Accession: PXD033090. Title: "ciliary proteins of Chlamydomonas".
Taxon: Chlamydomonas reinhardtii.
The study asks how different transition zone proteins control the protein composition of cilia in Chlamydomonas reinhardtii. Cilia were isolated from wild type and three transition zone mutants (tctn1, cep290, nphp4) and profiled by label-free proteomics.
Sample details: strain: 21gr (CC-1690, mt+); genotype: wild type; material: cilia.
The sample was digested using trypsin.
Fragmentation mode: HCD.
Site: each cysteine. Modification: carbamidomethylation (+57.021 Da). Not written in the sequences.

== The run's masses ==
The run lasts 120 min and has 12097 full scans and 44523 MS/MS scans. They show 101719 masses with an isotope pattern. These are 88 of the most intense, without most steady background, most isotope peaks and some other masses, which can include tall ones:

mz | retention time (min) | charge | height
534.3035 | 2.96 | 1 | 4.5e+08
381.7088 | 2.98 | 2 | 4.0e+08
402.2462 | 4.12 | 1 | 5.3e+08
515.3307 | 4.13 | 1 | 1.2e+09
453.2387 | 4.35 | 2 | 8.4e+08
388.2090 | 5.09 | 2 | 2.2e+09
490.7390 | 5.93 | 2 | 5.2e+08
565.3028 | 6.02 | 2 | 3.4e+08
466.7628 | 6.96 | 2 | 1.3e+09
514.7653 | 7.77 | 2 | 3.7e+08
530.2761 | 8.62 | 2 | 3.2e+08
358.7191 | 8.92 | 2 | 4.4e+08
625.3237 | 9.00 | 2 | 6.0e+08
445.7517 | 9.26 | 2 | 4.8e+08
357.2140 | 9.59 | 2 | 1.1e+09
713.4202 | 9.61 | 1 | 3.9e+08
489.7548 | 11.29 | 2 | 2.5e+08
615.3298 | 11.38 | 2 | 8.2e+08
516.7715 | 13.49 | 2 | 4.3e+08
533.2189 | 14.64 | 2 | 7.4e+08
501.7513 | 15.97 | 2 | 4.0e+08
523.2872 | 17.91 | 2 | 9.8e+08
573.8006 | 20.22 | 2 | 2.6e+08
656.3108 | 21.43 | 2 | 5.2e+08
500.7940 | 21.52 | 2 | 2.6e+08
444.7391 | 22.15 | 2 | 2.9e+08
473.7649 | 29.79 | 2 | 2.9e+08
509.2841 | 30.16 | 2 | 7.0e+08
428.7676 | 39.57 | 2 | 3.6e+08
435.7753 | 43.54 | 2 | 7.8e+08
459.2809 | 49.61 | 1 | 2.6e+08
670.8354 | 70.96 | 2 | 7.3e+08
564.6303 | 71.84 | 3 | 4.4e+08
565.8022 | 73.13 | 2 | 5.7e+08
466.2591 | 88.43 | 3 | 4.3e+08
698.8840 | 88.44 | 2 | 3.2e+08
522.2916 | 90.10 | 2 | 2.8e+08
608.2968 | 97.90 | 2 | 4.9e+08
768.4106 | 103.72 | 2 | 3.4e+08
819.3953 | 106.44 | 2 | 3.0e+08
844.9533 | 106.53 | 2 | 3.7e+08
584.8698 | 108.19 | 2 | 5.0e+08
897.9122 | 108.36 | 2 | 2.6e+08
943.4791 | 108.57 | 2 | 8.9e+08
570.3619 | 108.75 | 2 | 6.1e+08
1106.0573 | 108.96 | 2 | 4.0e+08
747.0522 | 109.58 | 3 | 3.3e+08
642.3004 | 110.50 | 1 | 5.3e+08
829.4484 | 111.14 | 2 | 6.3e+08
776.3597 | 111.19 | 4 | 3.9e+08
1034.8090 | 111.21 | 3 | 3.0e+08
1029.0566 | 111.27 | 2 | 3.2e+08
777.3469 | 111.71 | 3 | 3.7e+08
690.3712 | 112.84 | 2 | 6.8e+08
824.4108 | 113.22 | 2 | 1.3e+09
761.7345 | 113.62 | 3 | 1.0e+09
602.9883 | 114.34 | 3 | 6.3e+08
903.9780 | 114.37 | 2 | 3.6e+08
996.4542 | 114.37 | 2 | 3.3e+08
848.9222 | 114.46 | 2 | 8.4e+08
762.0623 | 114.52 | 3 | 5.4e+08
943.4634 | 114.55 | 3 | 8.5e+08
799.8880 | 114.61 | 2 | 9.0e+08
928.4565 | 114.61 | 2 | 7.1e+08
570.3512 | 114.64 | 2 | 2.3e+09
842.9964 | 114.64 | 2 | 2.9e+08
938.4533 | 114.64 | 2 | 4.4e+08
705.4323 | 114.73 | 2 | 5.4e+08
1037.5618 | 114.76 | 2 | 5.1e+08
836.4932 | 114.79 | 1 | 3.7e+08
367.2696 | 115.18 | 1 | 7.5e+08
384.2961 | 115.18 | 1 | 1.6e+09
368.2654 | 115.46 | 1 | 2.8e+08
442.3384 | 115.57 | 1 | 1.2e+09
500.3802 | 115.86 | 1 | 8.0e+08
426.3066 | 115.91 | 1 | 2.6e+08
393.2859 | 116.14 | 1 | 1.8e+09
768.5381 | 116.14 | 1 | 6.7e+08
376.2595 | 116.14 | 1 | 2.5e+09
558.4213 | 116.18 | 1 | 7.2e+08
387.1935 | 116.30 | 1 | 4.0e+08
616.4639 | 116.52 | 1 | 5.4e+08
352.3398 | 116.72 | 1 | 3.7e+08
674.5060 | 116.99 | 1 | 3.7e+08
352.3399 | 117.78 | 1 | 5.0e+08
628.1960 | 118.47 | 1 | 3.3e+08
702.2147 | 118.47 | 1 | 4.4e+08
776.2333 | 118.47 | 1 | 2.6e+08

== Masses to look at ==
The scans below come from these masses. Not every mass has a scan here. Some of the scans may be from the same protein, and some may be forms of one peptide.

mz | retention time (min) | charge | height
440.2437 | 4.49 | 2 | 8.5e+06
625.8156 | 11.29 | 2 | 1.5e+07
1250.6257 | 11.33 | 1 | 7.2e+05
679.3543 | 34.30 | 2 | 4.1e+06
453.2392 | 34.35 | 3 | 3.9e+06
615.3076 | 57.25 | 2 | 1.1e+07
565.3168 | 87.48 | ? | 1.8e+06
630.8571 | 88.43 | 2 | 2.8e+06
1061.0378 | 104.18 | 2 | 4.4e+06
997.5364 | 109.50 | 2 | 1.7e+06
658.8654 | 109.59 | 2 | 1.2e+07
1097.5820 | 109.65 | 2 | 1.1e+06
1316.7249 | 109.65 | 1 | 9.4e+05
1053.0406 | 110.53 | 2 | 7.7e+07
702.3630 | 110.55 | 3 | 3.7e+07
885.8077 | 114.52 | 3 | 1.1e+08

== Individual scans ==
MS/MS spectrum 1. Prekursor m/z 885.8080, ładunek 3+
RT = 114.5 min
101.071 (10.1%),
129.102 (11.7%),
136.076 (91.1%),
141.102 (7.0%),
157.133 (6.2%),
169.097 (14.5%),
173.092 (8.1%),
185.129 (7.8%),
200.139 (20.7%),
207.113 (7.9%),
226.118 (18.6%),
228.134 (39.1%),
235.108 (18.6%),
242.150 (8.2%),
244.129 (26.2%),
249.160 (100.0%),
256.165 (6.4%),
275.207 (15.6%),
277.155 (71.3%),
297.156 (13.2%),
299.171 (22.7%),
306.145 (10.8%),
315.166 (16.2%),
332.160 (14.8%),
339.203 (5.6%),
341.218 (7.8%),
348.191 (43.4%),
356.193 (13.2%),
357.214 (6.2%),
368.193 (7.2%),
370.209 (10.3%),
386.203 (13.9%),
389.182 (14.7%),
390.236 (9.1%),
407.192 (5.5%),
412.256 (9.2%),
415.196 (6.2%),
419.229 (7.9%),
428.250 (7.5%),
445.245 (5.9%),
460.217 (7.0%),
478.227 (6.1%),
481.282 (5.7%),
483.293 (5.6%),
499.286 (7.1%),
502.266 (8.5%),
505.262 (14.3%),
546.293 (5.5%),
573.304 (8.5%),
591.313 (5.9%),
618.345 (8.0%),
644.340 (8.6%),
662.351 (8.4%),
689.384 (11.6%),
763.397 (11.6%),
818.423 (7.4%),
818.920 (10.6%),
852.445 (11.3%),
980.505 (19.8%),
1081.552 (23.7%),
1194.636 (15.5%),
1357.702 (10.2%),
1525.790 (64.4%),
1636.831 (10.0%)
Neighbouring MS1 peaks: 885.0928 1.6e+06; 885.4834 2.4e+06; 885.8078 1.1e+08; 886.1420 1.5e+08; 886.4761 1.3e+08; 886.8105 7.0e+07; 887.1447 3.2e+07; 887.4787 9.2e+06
Assignment: IYAATAAINIQPAYLTGAYAIDDKK (99%)
Protein: Uncharacterized protein (CHLRE_09g392867v5, A0A2K3DCH9)
What each peak is: 275.207 = y2 | 390.236 = y3 | 505.262 = y4 | 618.345 = y5 | 689.384 = y6 | 852.445 = y7 | 980.505 = y9 | 1081.552 = y10 | 1194.636 = y11 | 1357.702 = y12 | 1525.790 = y14 | 763.397 = y14 2+ | 277.155 = b2 | 348.191 = b3 | 419.229 = b4 | 591.313 = b6 | 662.351 = b7 | 129.102 = y1-H2O | 244.129 = y4-H2O 2+ | 1636.831 = y15-NH3 | 818.423 = y15-H2O 2+ | 818.920 = y15-NH3 2+ | 502.266 = b5-H2O | 573.304 = b6-H2O | 644.340 = b7-H2O | 249.160 = a2 | 141.102 = internal PA-CO | 157.133 = internal AI-CO | 169.097 = internal PA | 173.092 = internal AT | 185.129 = internal AI | 200.139 = internal IN-CO | 207.113 = internal YA-CO | 226.118 = internal QP | 228.134 = internal IN | 235.108 = internal YA | 242.150 = internal IQ | 256.165 = internal AAI | 297.156 = internal QPA | 299.171 = internal AIN | 306.145 = internal YAA | 315.166 = internal AATA | 332.160 = internal PAY | 339.203 = internal IQP | 341.218 = internal INI | 356.193 = internal NIQ | 357.214 = internal TAAI | 370.209 = internal AAIN | 407.192 = internal YAAT | 412.256 = internal AINI | 445.245 = internal PAYL | 460.217 = internal QPAY | 546.293 = internal PAYLT | 101.071 = imm(Q) | 136.076 = imm(Y)

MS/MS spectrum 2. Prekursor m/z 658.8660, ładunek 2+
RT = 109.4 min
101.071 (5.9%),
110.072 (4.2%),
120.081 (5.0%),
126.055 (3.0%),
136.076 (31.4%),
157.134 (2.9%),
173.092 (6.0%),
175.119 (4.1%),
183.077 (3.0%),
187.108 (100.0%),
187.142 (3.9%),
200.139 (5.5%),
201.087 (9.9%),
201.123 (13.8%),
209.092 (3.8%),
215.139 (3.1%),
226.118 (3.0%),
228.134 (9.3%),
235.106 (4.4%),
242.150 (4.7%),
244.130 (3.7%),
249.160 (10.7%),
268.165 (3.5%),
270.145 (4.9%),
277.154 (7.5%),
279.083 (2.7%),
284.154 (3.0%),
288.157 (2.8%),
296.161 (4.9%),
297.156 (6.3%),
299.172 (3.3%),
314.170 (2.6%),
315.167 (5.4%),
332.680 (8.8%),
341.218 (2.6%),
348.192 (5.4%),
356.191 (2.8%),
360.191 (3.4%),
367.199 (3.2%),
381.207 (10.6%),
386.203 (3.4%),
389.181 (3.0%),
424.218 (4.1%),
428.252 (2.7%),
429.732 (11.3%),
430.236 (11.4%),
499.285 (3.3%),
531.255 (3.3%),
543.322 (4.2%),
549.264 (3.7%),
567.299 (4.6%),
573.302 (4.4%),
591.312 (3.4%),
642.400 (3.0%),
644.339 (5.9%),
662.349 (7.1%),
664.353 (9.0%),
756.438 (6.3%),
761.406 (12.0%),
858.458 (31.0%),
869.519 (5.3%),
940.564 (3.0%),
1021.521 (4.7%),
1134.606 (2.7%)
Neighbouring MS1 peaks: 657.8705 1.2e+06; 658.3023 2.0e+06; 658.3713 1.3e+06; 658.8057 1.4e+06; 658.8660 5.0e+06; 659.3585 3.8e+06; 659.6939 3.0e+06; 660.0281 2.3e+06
Compared with scan 1, this peptide measures about 1338.68 Da lighter. The peaks in common include scan 1's b2, b3, b6 and b7. Shifted by that mass: scan 1's y14 to 187.108 (y2 here).
Assignment: IYAATAAINIQPA (99%)
Protein: Uncharacterized protein (CHLRE_09g392867v5, A0A2K3DCH9)
What each peak is: 187.108 = y2 | 315.167 = y3 | 428.252 = y4 | 277.154 = b2 | 348.192 = b3 | 591.312 = b6 | 662.349 = b7 | 297.156 = y3-H2O | 573.302 = b6-H2O | 644.339 = b7-H2O | 249.160 = a2 | 226.118 = internal AAT-H2O | 244.130 = internal AAT | 299.172 = internal AIN | 341.218 = internal INI | 356.191 = internal NIQ | 101.071 = imm(Q) | 136.076 = imm(Y)

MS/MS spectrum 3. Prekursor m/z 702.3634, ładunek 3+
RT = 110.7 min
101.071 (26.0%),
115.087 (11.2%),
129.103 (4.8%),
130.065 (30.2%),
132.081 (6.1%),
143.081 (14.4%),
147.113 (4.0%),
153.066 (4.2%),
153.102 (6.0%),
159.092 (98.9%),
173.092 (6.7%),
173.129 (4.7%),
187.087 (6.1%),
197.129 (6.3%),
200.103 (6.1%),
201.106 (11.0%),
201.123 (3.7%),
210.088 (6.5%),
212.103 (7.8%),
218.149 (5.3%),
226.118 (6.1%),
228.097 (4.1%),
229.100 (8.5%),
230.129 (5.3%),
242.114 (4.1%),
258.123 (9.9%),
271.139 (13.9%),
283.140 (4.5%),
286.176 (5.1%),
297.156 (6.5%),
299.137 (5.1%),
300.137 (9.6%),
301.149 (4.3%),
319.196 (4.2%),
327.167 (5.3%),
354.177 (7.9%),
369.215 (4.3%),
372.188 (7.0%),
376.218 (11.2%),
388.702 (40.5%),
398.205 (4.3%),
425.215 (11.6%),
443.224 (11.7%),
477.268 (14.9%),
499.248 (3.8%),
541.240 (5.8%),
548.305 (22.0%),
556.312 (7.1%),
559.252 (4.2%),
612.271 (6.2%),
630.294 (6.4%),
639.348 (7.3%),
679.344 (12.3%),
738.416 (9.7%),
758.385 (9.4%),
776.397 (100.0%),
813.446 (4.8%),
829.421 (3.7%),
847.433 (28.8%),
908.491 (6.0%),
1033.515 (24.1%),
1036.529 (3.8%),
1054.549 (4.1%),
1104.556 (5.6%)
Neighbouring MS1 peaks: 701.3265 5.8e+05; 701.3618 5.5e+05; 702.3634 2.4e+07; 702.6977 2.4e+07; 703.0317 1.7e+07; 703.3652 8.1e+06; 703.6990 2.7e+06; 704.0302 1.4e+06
Assignment: AAQTALTVGSTAWAPMATGTAK (99%)
Protein: Uncharacterized protein (CHLRE_09g392867v5, A0A2K3DCH9)
What each peak is: 147.113 = y1 | 218.149 = y2 | 319.196 = y3 | 376.218 = y4 | 477.268 = y5 | 548.305 = y6 | 679.344 = y7 | 776.397 = y8 | 388.702 = y8 2+ | 847.433 = y9 | 1033.515 = y10 | 1104.556 = y11 | 143.081 = b2 | 271.139 = b3 | 372.188 = b4 | 443.224 = b5 | 556.312 = b6 | 813.446 = b9 | 129.103 = y1-H2O | 201.123 = y2-NH3 | 230.129 = y5-H2O 2+ | 758.385 = y8-H2O | 829.421 = y9-H2O | 354.177 = b4-H2O | 425.215 = b5-H2O | 639.348 = b7-H2O | 738.416 = b8-H2O | 1054.549 = b12-H2O | 115.087 = a2 | 173.092 = internal TA | 200.103 = internal AQ | 201.106 = internal PM-CO | 229.100 = internal PM | 258.123 = internal AW | 283.140 = internal AQT-H2O | 286.176 = internal TAL | 300.137 = internal APM | 301.149 = internal AQT | 559.252 = internal PMATGT | 101.071 = imm(Q) | 159.092 = imm(W)

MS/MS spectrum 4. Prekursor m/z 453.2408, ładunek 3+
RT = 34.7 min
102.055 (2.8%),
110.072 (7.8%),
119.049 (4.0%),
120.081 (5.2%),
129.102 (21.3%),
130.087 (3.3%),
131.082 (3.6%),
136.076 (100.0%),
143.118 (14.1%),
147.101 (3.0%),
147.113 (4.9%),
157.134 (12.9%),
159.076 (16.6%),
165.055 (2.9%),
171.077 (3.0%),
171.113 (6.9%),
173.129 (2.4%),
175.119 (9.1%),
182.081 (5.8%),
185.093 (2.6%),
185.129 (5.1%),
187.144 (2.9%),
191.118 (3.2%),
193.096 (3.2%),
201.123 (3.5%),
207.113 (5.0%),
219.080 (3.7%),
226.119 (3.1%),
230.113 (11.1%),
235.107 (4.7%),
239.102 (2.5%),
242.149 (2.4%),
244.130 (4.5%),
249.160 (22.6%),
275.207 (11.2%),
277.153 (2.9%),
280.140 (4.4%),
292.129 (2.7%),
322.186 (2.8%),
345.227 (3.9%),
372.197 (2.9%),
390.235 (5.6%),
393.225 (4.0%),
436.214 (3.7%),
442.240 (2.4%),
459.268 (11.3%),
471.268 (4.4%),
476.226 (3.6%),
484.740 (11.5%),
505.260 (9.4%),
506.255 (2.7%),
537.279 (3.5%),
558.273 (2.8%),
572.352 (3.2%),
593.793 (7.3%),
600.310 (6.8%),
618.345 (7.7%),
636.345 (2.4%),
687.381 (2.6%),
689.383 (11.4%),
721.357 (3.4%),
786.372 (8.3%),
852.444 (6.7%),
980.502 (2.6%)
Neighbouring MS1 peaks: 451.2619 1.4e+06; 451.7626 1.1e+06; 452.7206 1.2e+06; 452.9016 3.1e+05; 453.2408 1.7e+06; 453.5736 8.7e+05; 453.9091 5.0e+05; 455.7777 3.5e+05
Relative to scan 1, the neutral mass is about 1297.70 Da lighter. Recurring here: scan 1's y2, y3, y4, y5, y6, y7 and y9.
Assignment: YLTGAYAIDDKK (99%)
Protein: Uncharacterized protein (CHLRE_09g392867v5, A0A2K3DCH9)
What each peak is: 147.113 = y1 | 275.207 = y2 | 390.235 = y3 | 505.260 = y4 | 618.345 = y5 | 689.383 = y6 | 852.444 = y7 | 980.502 = y9 | 277.153 = b2 | 506.255 = b5 | 129.102 = y1-H2O | 130.087 = y1-NH3 | 244.130 = y4-H2O 2+ | 249.160 = a2 | 131.082 = internal TG-CO | 157.134 = internal AI-CO | 159.076 = internal TG | 185.129 = internal AI | 207.113 = internal AY-CO | 230.113 = internal TGA | 235.107 = internal AY | 292.129 = internal GAY | 136.076 = imm(Y)

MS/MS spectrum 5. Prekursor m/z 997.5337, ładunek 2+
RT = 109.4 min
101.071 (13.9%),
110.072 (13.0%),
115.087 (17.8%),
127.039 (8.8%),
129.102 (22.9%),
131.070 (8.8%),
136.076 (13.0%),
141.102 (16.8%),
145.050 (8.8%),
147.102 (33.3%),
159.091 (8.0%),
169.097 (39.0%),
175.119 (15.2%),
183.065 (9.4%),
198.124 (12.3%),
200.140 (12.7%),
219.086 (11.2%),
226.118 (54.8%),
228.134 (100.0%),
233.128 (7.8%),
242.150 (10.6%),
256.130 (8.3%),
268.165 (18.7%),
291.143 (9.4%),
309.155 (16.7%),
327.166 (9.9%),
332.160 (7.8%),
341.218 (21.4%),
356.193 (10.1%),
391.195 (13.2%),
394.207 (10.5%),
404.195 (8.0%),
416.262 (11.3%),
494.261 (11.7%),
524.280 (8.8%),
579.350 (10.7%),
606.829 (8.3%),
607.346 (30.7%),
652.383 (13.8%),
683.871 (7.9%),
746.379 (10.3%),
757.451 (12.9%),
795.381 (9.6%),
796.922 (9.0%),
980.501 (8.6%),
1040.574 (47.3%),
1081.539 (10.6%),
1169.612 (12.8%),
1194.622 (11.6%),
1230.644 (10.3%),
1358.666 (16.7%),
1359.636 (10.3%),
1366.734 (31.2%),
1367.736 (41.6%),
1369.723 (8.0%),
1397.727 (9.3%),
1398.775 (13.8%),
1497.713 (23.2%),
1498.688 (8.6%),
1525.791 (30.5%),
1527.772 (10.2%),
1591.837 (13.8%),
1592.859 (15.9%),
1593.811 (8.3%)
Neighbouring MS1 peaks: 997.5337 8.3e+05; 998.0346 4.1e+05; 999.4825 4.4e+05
Against scan 1, the neutral mass is about 661.35 Da lighter. The peaks in common include scan 1's y9, y10, y11 and y14.
Assignment: INIQPAYLTGAYAIDDKK (75%)
Protein: Uncharacterized protein (CHLRE_09g392867v5, A0A2K3DCH9), if the peptide is right
What each peak is: 980.501 = y9 | 1081.539 = y10 | 1194.622 = y11 | 1525.791 = y14 | 228.134 = b2 | 341.218 = b3 | 129.102 = y1-H2O | 200.140 = a2 | 101.071 = imm(Q) | 136.076 = imm(Y)

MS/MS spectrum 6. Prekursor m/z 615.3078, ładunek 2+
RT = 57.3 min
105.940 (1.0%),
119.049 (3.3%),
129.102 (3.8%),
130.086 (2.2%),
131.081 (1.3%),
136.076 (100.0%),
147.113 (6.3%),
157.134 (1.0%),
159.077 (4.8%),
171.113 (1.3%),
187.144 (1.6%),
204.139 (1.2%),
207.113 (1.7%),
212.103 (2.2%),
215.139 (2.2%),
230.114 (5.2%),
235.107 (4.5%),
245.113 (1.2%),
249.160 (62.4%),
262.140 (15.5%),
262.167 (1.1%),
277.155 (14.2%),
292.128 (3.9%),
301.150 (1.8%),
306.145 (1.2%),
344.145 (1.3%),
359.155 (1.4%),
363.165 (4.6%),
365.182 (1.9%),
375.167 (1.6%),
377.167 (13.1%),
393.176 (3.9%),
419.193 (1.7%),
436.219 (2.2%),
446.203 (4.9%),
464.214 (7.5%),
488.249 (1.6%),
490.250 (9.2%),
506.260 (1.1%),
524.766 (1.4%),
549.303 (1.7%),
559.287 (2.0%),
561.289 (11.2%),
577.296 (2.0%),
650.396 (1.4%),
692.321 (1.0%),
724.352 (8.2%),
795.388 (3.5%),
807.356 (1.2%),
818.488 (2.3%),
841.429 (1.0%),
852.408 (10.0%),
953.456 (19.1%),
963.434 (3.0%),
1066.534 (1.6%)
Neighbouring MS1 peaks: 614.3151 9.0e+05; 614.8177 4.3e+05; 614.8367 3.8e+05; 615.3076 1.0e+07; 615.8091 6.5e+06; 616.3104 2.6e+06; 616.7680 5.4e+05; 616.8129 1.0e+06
Relative to scan 4, this peptide measures about 128.10 Da lighter. Shared peaks include that scan's b2, b5 and y1. Shifted by that mass: that scan's y3 to 262.140 (y2 here), y4 to 377.167 (y3 here), y5 to 490.250 (y4 here), y6 to 561.289 (y5 here), y7 to 724.352 (y6 here).
Assignment: YLTGAYAIDDK (99%)
Protein: Uncharacterized protein (CHLRE_09g392867v5, A0A2K3DCH9)
What each peak is: 147.113 = y1 | 262.140 = y2 | 377.167 = y3 | 490.250 = y4 | 561.289 = y5 | 724.352 = y6 | 795.388 = y7 | 852.408 = y8 | 953.456 = y9 | 1066.534 = y10 | 277.155 = b2 | 506.260 = b5 | 129.102 = y1-H2O | 130.086 = y1-NH3 | 245.113 = y2-NH3 | 359.155 = y3-H2O | 524.766 = y10-H2O 2+ | 488.249 = b5-H2O | 249.160 = a2 | 131.081 = internal TG-CO | 159.077 = internal TG | 187.144 = internal LT-CO | 207.113 = internal AY-CO | 212.103 = internal TGA-H2O | 215.139 = internal LT | 230.114 = internal TGA | 235.107 = internal AY | 292.128 = internal GAY | 306.145 = internal AYA | 344.145 = internal IDD | 363.165 = internal GAYA | 393.176 = internal TGAY | 136.076 = imm(Y)

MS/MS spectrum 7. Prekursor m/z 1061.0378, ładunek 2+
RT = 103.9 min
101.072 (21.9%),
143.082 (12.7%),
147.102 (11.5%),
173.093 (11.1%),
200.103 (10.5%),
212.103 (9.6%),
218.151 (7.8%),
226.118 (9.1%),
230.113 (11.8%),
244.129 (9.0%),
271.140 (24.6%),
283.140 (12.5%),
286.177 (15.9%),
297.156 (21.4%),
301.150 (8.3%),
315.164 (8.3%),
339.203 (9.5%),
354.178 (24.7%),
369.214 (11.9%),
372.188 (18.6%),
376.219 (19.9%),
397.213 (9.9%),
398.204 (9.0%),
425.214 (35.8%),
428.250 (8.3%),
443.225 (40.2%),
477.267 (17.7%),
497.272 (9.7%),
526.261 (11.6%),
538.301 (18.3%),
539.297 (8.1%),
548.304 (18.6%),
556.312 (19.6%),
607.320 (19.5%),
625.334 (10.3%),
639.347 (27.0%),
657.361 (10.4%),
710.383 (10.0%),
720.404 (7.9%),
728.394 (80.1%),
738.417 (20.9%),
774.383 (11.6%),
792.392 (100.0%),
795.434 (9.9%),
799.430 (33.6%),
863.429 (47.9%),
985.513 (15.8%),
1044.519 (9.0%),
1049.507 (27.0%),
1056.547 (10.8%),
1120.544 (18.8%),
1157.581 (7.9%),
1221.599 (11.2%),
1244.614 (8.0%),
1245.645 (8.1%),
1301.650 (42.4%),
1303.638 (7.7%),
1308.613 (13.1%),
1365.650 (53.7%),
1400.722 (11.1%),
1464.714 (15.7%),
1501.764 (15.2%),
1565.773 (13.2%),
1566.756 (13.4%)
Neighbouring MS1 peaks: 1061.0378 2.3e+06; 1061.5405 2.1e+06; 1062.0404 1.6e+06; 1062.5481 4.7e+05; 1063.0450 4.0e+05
Relative to scan 3, the neutral mass is about 15.99 Da heavier. The peaks in common include that scan's b3, b4, b5, b6, y2, y4, y5 and y6. Moved by the same mass: scan 3's y8 to 792.392, y9 to 863.429, y10 to 1049.507, y11 to 1120.544.
Assignment: AAQTALTVGSTAWAPM(ox)ATGTAK (99%)
Protein: Uncharacterized protein (CHLRE_09g392867v5, A0A2K3DCH9)
What each peak is: 218.151 = y2 | 376.219 = y4 | 477.267 = y5 | 548.304 = y6 | 792.392 = y8 | 863.429 = y9 | 1049.507 = y10 | 1120.544 = y11 | 1221.599 = y12 | 1365.650 = y14 | 1464.714 = y15 | 1565.773 = y16 | 143.082 = b2 | 271.140 = b3 | 372.188 = b4 | 443.225 = b5 | 556.312 = b6 | 657.361 = b7 | 728.394 = y8-CH4SO | 774.383 = y8-H2O | 799.430 = y9-CH4SO | 985.513 = y10-CH4SO | 1056.547 = y11-CH4SO | 1301.650 = y14-CH4SO | 1400.722 = y15-CH4SO | 1501.764 = y16-CH4SO | 354.178 = b4-H2O | 425.214 = b5-H2O | 538.301 = b6-H2O | 639.347 = b7-H2O | 738.417 = b8-H2O | 795.434 = b9-H2O | 173.093 = internal TA | 200.103 = internal AQ | 212.103 = internal QT-H2O | 226.118 = internal VGS-H2O | 230.113 = internal QT | 244.129 = internal VGS | 283.140 = internal AQT-H2O | 286.177 = internal TAL | 301.150 = internal AQT | 101.072 = imm(Q)

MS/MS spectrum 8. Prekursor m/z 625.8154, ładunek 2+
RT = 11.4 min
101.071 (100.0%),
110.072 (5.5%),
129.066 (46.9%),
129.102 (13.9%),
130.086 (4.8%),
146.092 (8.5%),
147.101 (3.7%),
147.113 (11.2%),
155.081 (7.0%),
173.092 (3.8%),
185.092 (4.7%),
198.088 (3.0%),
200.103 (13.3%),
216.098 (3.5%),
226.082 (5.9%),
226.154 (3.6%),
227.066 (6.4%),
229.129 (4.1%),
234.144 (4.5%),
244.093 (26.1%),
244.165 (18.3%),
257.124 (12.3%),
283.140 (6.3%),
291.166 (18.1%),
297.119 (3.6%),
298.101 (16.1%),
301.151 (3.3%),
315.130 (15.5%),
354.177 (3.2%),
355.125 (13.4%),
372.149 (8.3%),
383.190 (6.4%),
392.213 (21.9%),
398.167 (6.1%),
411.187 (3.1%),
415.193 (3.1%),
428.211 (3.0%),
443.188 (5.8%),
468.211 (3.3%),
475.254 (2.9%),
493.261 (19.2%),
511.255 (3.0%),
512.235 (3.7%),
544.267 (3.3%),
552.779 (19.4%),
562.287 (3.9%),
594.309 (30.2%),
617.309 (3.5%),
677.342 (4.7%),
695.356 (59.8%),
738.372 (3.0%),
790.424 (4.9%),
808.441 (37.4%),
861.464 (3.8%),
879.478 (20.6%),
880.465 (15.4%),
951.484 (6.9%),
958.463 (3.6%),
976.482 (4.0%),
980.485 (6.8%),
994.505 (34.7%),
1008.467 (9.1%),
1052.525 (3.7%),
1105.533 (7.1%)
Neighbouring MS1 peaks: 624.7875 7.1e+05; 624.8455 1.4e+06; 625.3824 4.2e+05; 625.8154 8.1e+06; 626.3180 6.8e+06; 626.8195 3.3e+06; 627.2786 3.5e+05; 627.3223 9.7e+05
Assignment: GAQN(deam)ALTTTTGSK (99%)
Protein: Uncharacterized protein (CHLRE_09g392867v5, A0A2K3DCH9)
What each peak is: 147.113 = y1 | 234.144 = y2 | 291.166 = y3 | 392.213 = y4 | 493.261 = y5 | 594.309 = y6 | 695.356 = y7 | 808.441 = y8 | 879.478 = y9 | 994.505 = y10 | 129.066 = b2 | 257.124 = b3 | 372.149 = b4 | 443.188 = b5 | 129.102 = y1-H2O | 130.086 = y1-NH3 | 475.254 = y5-H2O | 677.342 = y7-H2O | 790.424 = y8-H2O | 861.464 = y9-H2O | 1105.533 = y11-NH3 | 552.779 = y11-H2O 2+ | 355.125 = b4-NH3 | 101.071 = a2 | 229.129 = a3 | 415.193 = a5 | 200.103 = internal AQ | 216.098 = internal QN(deam)-CO | 244.093 = internal QN(deam) | 315.130 = internal AQN(deam) | 428.211 = internal QN(deam)AL

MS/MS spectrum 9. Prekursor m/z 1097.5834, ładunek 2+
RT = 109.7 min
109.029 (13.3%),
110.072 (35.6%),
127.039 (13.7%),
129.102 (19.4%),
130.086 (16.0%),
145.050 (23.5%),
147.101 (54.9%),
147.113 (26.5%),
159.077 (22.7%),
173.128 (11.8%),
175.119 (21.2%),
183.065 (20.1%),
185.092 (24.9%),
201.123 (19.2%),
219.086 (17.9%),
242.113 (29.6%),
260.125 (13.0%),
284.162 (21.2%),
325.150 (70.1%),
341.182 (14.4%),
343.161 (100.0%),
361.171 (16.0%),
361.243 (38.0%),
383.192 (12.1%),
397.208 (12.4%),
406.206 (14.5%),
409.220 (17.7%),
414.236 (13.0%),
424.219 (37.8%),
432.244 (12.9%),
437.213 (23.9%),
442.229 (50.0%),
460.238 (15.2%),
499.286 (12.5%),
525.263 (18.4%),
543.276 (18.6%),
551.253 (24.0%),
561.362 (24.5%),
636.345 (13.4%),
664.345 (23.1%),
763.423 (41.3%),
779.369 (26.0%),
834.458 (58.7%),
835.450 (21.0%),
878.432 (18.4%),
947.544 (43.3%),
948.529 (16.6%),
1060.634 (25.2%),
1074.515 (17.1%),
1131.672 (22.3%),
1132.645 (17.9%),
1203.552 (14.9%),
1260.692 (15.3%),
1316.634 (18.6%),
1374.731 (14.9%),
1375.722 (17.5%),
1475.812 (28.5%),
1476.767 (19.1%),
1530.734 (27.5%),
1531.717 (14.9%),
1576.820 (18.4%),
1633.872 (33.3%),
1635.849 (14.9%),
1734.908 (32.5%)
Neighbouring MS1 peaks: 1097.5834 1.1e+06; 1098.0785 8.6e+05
Assignment: SATTVTGTTNEALLASDTVTLK (99%)
Protein: Uncharacterized protein (CHLRE_09g392867v5, A0A2K3DCH9)
What each peak is: 147.113 = y1 | 361.243 = y3 | 561.362 = y5 | 763.423 = y7 | 834.458 = y8 | 947.544 = y9 | 1060.634 = y10 | 1131.672 = y11 | 1260.692 = y12 | 1374.731 = y13 | 1475.812 = y14 | 1576.820 = y15 | 1633.872 = y16 | 1734.908 = y17 | 159.077 = b2 | 260.125 = b3 | 361.171 = b4 | 460.238 = b5 | 129.102 = y1-H2O | 130.086 = y1-NH3 | 242.113 = b3-H2O | 343.161 = b4-H2O | 442.229 = b5-H2O | 543.276 = b6-H2O | 432.244 = a5 | 173.128 = internal TV-CO | 201.123 = internal TV

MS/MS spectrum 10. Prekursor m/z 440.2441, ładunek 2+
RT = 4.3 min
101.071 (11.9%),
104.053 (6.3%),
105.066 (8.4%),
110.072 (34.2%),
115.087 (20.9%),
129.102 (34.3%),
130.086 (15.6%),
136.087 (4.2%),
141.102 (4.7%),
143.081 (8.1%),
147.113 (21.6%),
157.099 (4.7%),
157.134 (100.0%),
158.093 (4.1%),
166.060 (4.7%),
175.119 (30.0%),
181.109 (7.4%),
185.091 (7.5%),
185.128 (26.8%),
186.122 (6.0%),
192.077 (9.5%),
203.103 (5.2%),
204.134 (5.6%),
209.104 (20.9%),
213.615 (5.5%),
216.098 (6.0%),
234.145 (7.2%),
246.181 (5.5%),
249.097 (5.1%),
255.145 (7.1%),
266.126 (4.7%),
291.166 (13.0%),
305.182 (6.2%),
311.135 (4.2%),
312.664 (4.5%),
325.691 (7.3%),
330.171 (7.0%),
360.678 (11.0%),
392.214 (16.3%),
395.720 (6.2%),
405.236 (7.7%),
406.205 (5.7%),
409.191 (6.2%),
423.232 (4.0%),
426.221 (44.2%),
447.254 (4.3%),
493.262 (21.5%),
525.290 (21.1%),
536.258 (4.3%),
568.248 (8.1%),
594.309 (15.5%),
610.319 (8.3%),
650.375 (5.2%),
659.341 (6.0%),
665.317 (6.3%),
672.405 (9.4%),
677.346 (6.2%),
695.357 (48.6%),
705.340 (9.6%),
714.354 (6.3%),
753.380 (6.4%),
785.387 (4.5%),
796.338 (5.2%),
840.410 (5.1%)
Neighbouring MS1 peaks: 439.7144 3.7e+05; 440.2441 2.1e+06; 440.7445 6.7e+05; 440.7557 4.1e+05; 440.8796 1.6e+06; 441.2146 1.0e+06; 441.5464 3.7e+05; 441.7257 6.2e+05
Relative to scan 8, this peptide measures about 371.14 Da lighter. Recurring here: scan 8's y1, y2, y3, y4, y5, y6 and y7.
Assignment: ALTTTTGSK (99%)
Protein: Uncharacterized protein (CHLRE_09g392867v5, A0A2K3DCH9)
What each peak is: 147.113 = y1 | 234.145 = y2 | 291.166 = y3 | 392.214 = y4 | 493.262 = y5 | 594.309 = y6 | 695.357 = y7 | 185.128 = b2 | 129.102 = y1-H2O | 130.086 = y1-NH3 | 677.346 = y7-H2O | 395.720 = y8-H2O 2+ | 157.134 = a2

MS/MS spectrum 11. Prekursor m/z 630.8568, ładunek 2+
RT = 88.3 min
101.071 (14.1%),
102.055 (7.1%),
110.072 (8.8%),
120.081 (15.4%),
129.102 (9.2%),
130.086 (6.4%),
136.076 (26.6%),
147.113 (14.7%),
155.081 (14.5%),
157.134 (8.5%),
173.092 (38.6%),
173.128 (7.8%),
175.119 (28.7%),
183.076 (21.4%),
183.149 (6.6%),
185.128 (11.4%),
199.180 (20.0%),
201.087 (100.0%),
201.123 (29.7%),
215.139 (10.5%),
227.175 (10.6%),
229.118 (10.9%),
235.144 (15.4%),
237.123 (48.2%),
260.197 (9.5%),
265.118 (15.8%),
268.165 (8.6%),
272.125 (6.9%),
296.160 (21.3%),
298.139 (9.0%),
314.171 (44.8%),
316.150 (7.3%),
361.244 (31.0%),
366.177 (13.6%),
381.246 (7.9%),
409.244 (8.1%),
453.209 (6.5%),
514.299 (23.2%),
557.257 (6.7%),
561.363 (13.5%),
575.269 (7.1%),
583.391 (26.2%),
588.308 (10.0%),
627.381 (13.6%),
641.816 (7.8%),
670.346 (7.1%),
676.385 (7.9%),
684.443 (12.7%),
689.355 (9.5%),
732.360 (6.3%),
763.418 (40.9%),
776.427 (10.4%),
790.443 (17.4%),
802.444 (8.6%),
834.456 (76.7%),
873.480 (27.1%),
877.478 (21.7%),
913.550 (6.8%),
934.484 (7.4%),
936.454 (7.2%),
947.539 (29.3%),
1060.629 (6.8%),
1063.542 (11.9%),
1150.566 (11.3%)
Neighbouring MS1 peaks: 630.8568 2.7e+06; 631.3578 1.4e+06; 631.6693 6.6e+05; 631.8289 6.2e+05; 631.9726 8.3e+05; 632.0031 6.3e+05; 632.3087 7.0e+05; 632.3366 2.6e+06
Against scan 9, this peptide measures about 933.45 Da lighter. Shared peaks include that scan's y1, y3, y5, y7, y8, y9 and y10.
Assignment: EALLASDTVTLK (99%)
Protein: Uncharacterized protein (CHLRE_09g392867v5, A0A2K3DCH9)
What each peak is: 147.113 = y1 | 260.197 = y2 | 361.244 = y3 | 561.363 = y5 | 676.385 = y6 | 763.418 = y7 | 834.456 = y8 | 947.539 = y9 | 1060.629 = y10 | 201.087 = b2 | 314.171 = b3 | 129.102 = y1-H2O | 130.086 = y1-NH3 | 183.076 = b2-H2O | 296.160 = b3-H2O | 409.244 = b4-H2O | 102.055 = a1 | 173.092 = a2 | 157.134 = internal AL-CO | 173.128 = internal TV-CO | 185.128 = internal AL | 199.180 = internal LL-CO | 201.123 = internal TV | 215.139 = internal TL | 227.175 = internal LL | 298.139 = internal DTV-H2O | 316.150 = internal DTV

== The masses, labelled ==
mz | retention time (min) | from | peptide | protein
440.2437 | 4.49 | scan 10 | ALTTTTGSK | Uncharacterized protein (A0A2K3DCH9)
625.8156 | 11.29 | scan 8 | GAQN(deam)ALTTTTGSK | Uncharacterized protein (A0A2K3DCH9)
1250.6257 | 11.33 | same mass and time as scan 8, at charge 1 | GAQN(deam)ALTTTTGSK | Uncharacterized protein (A0A2K3DCH9)
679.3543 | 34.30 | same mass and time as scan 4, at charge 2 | YLTGAYAIDDKK | Uncharacterized protein (A0A2K3DCH9)
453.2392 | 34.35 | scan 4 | YLTGAYAIDDKK | Uncharacterized protein (A0A2K3DCH9)
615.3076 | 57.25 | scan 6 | YLTGAYAIDDK | Uncharacterized protein (A0A2K3DCH9)
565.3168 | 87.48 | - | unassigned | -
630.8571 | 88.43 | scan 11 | EALLASDTVTLK | Uncharacterized protein (A0A2K3DCH9)
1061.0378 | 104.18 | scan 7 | AAQTALTVGSTAWAPM(ox)ATGTAK | Uncharacterized protein (A0A2K3DCH9)
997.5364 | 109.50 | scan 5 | INIQPAYLTGAYAIDDKK (uncertain) | Uncharacterized protein (A0A2K3DCH9), if the peptide is right
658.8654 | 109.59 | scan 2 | IYAATAAINIQPA | Uncharacterized protein (A0A2K3DCH9)
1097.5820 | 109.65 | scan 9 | SATTVTGTTNEALLASDTVTLK | Uncharacterized protein (A0A2K3DCH9)
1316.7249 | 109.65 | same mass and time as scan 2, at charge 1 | IYAATAAINIQPA | Uncharacterized protein (A0A2K3DCH9)
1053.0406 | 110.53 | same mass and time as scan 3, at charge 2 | AAQTALTVGSTAWAPMATGTAK | Uncharacterized protein (A0A2K3DCH9)
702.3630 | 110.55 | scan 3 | AAQTALTVGSTAWAPMATGTAK | Uncharacterized protein (A0A2K3DCH9)
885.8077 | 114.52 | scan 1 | IYAATAAINIQPAYLTGAYAIDDKK | Uncharacterized protein (A0A2K3DCH9)

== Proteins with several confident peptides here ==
- Scans 1, 2, 3, 4, 6, 7, 8, 9, 10 and 11: 9 peptides of Uncharacterized protein (CHLRE_09g392867v5, A0A2K3DCH9). These scans cover residues 1642-1701 and 1765-1786 of its 4389 residues. Scan 5 may belong here too.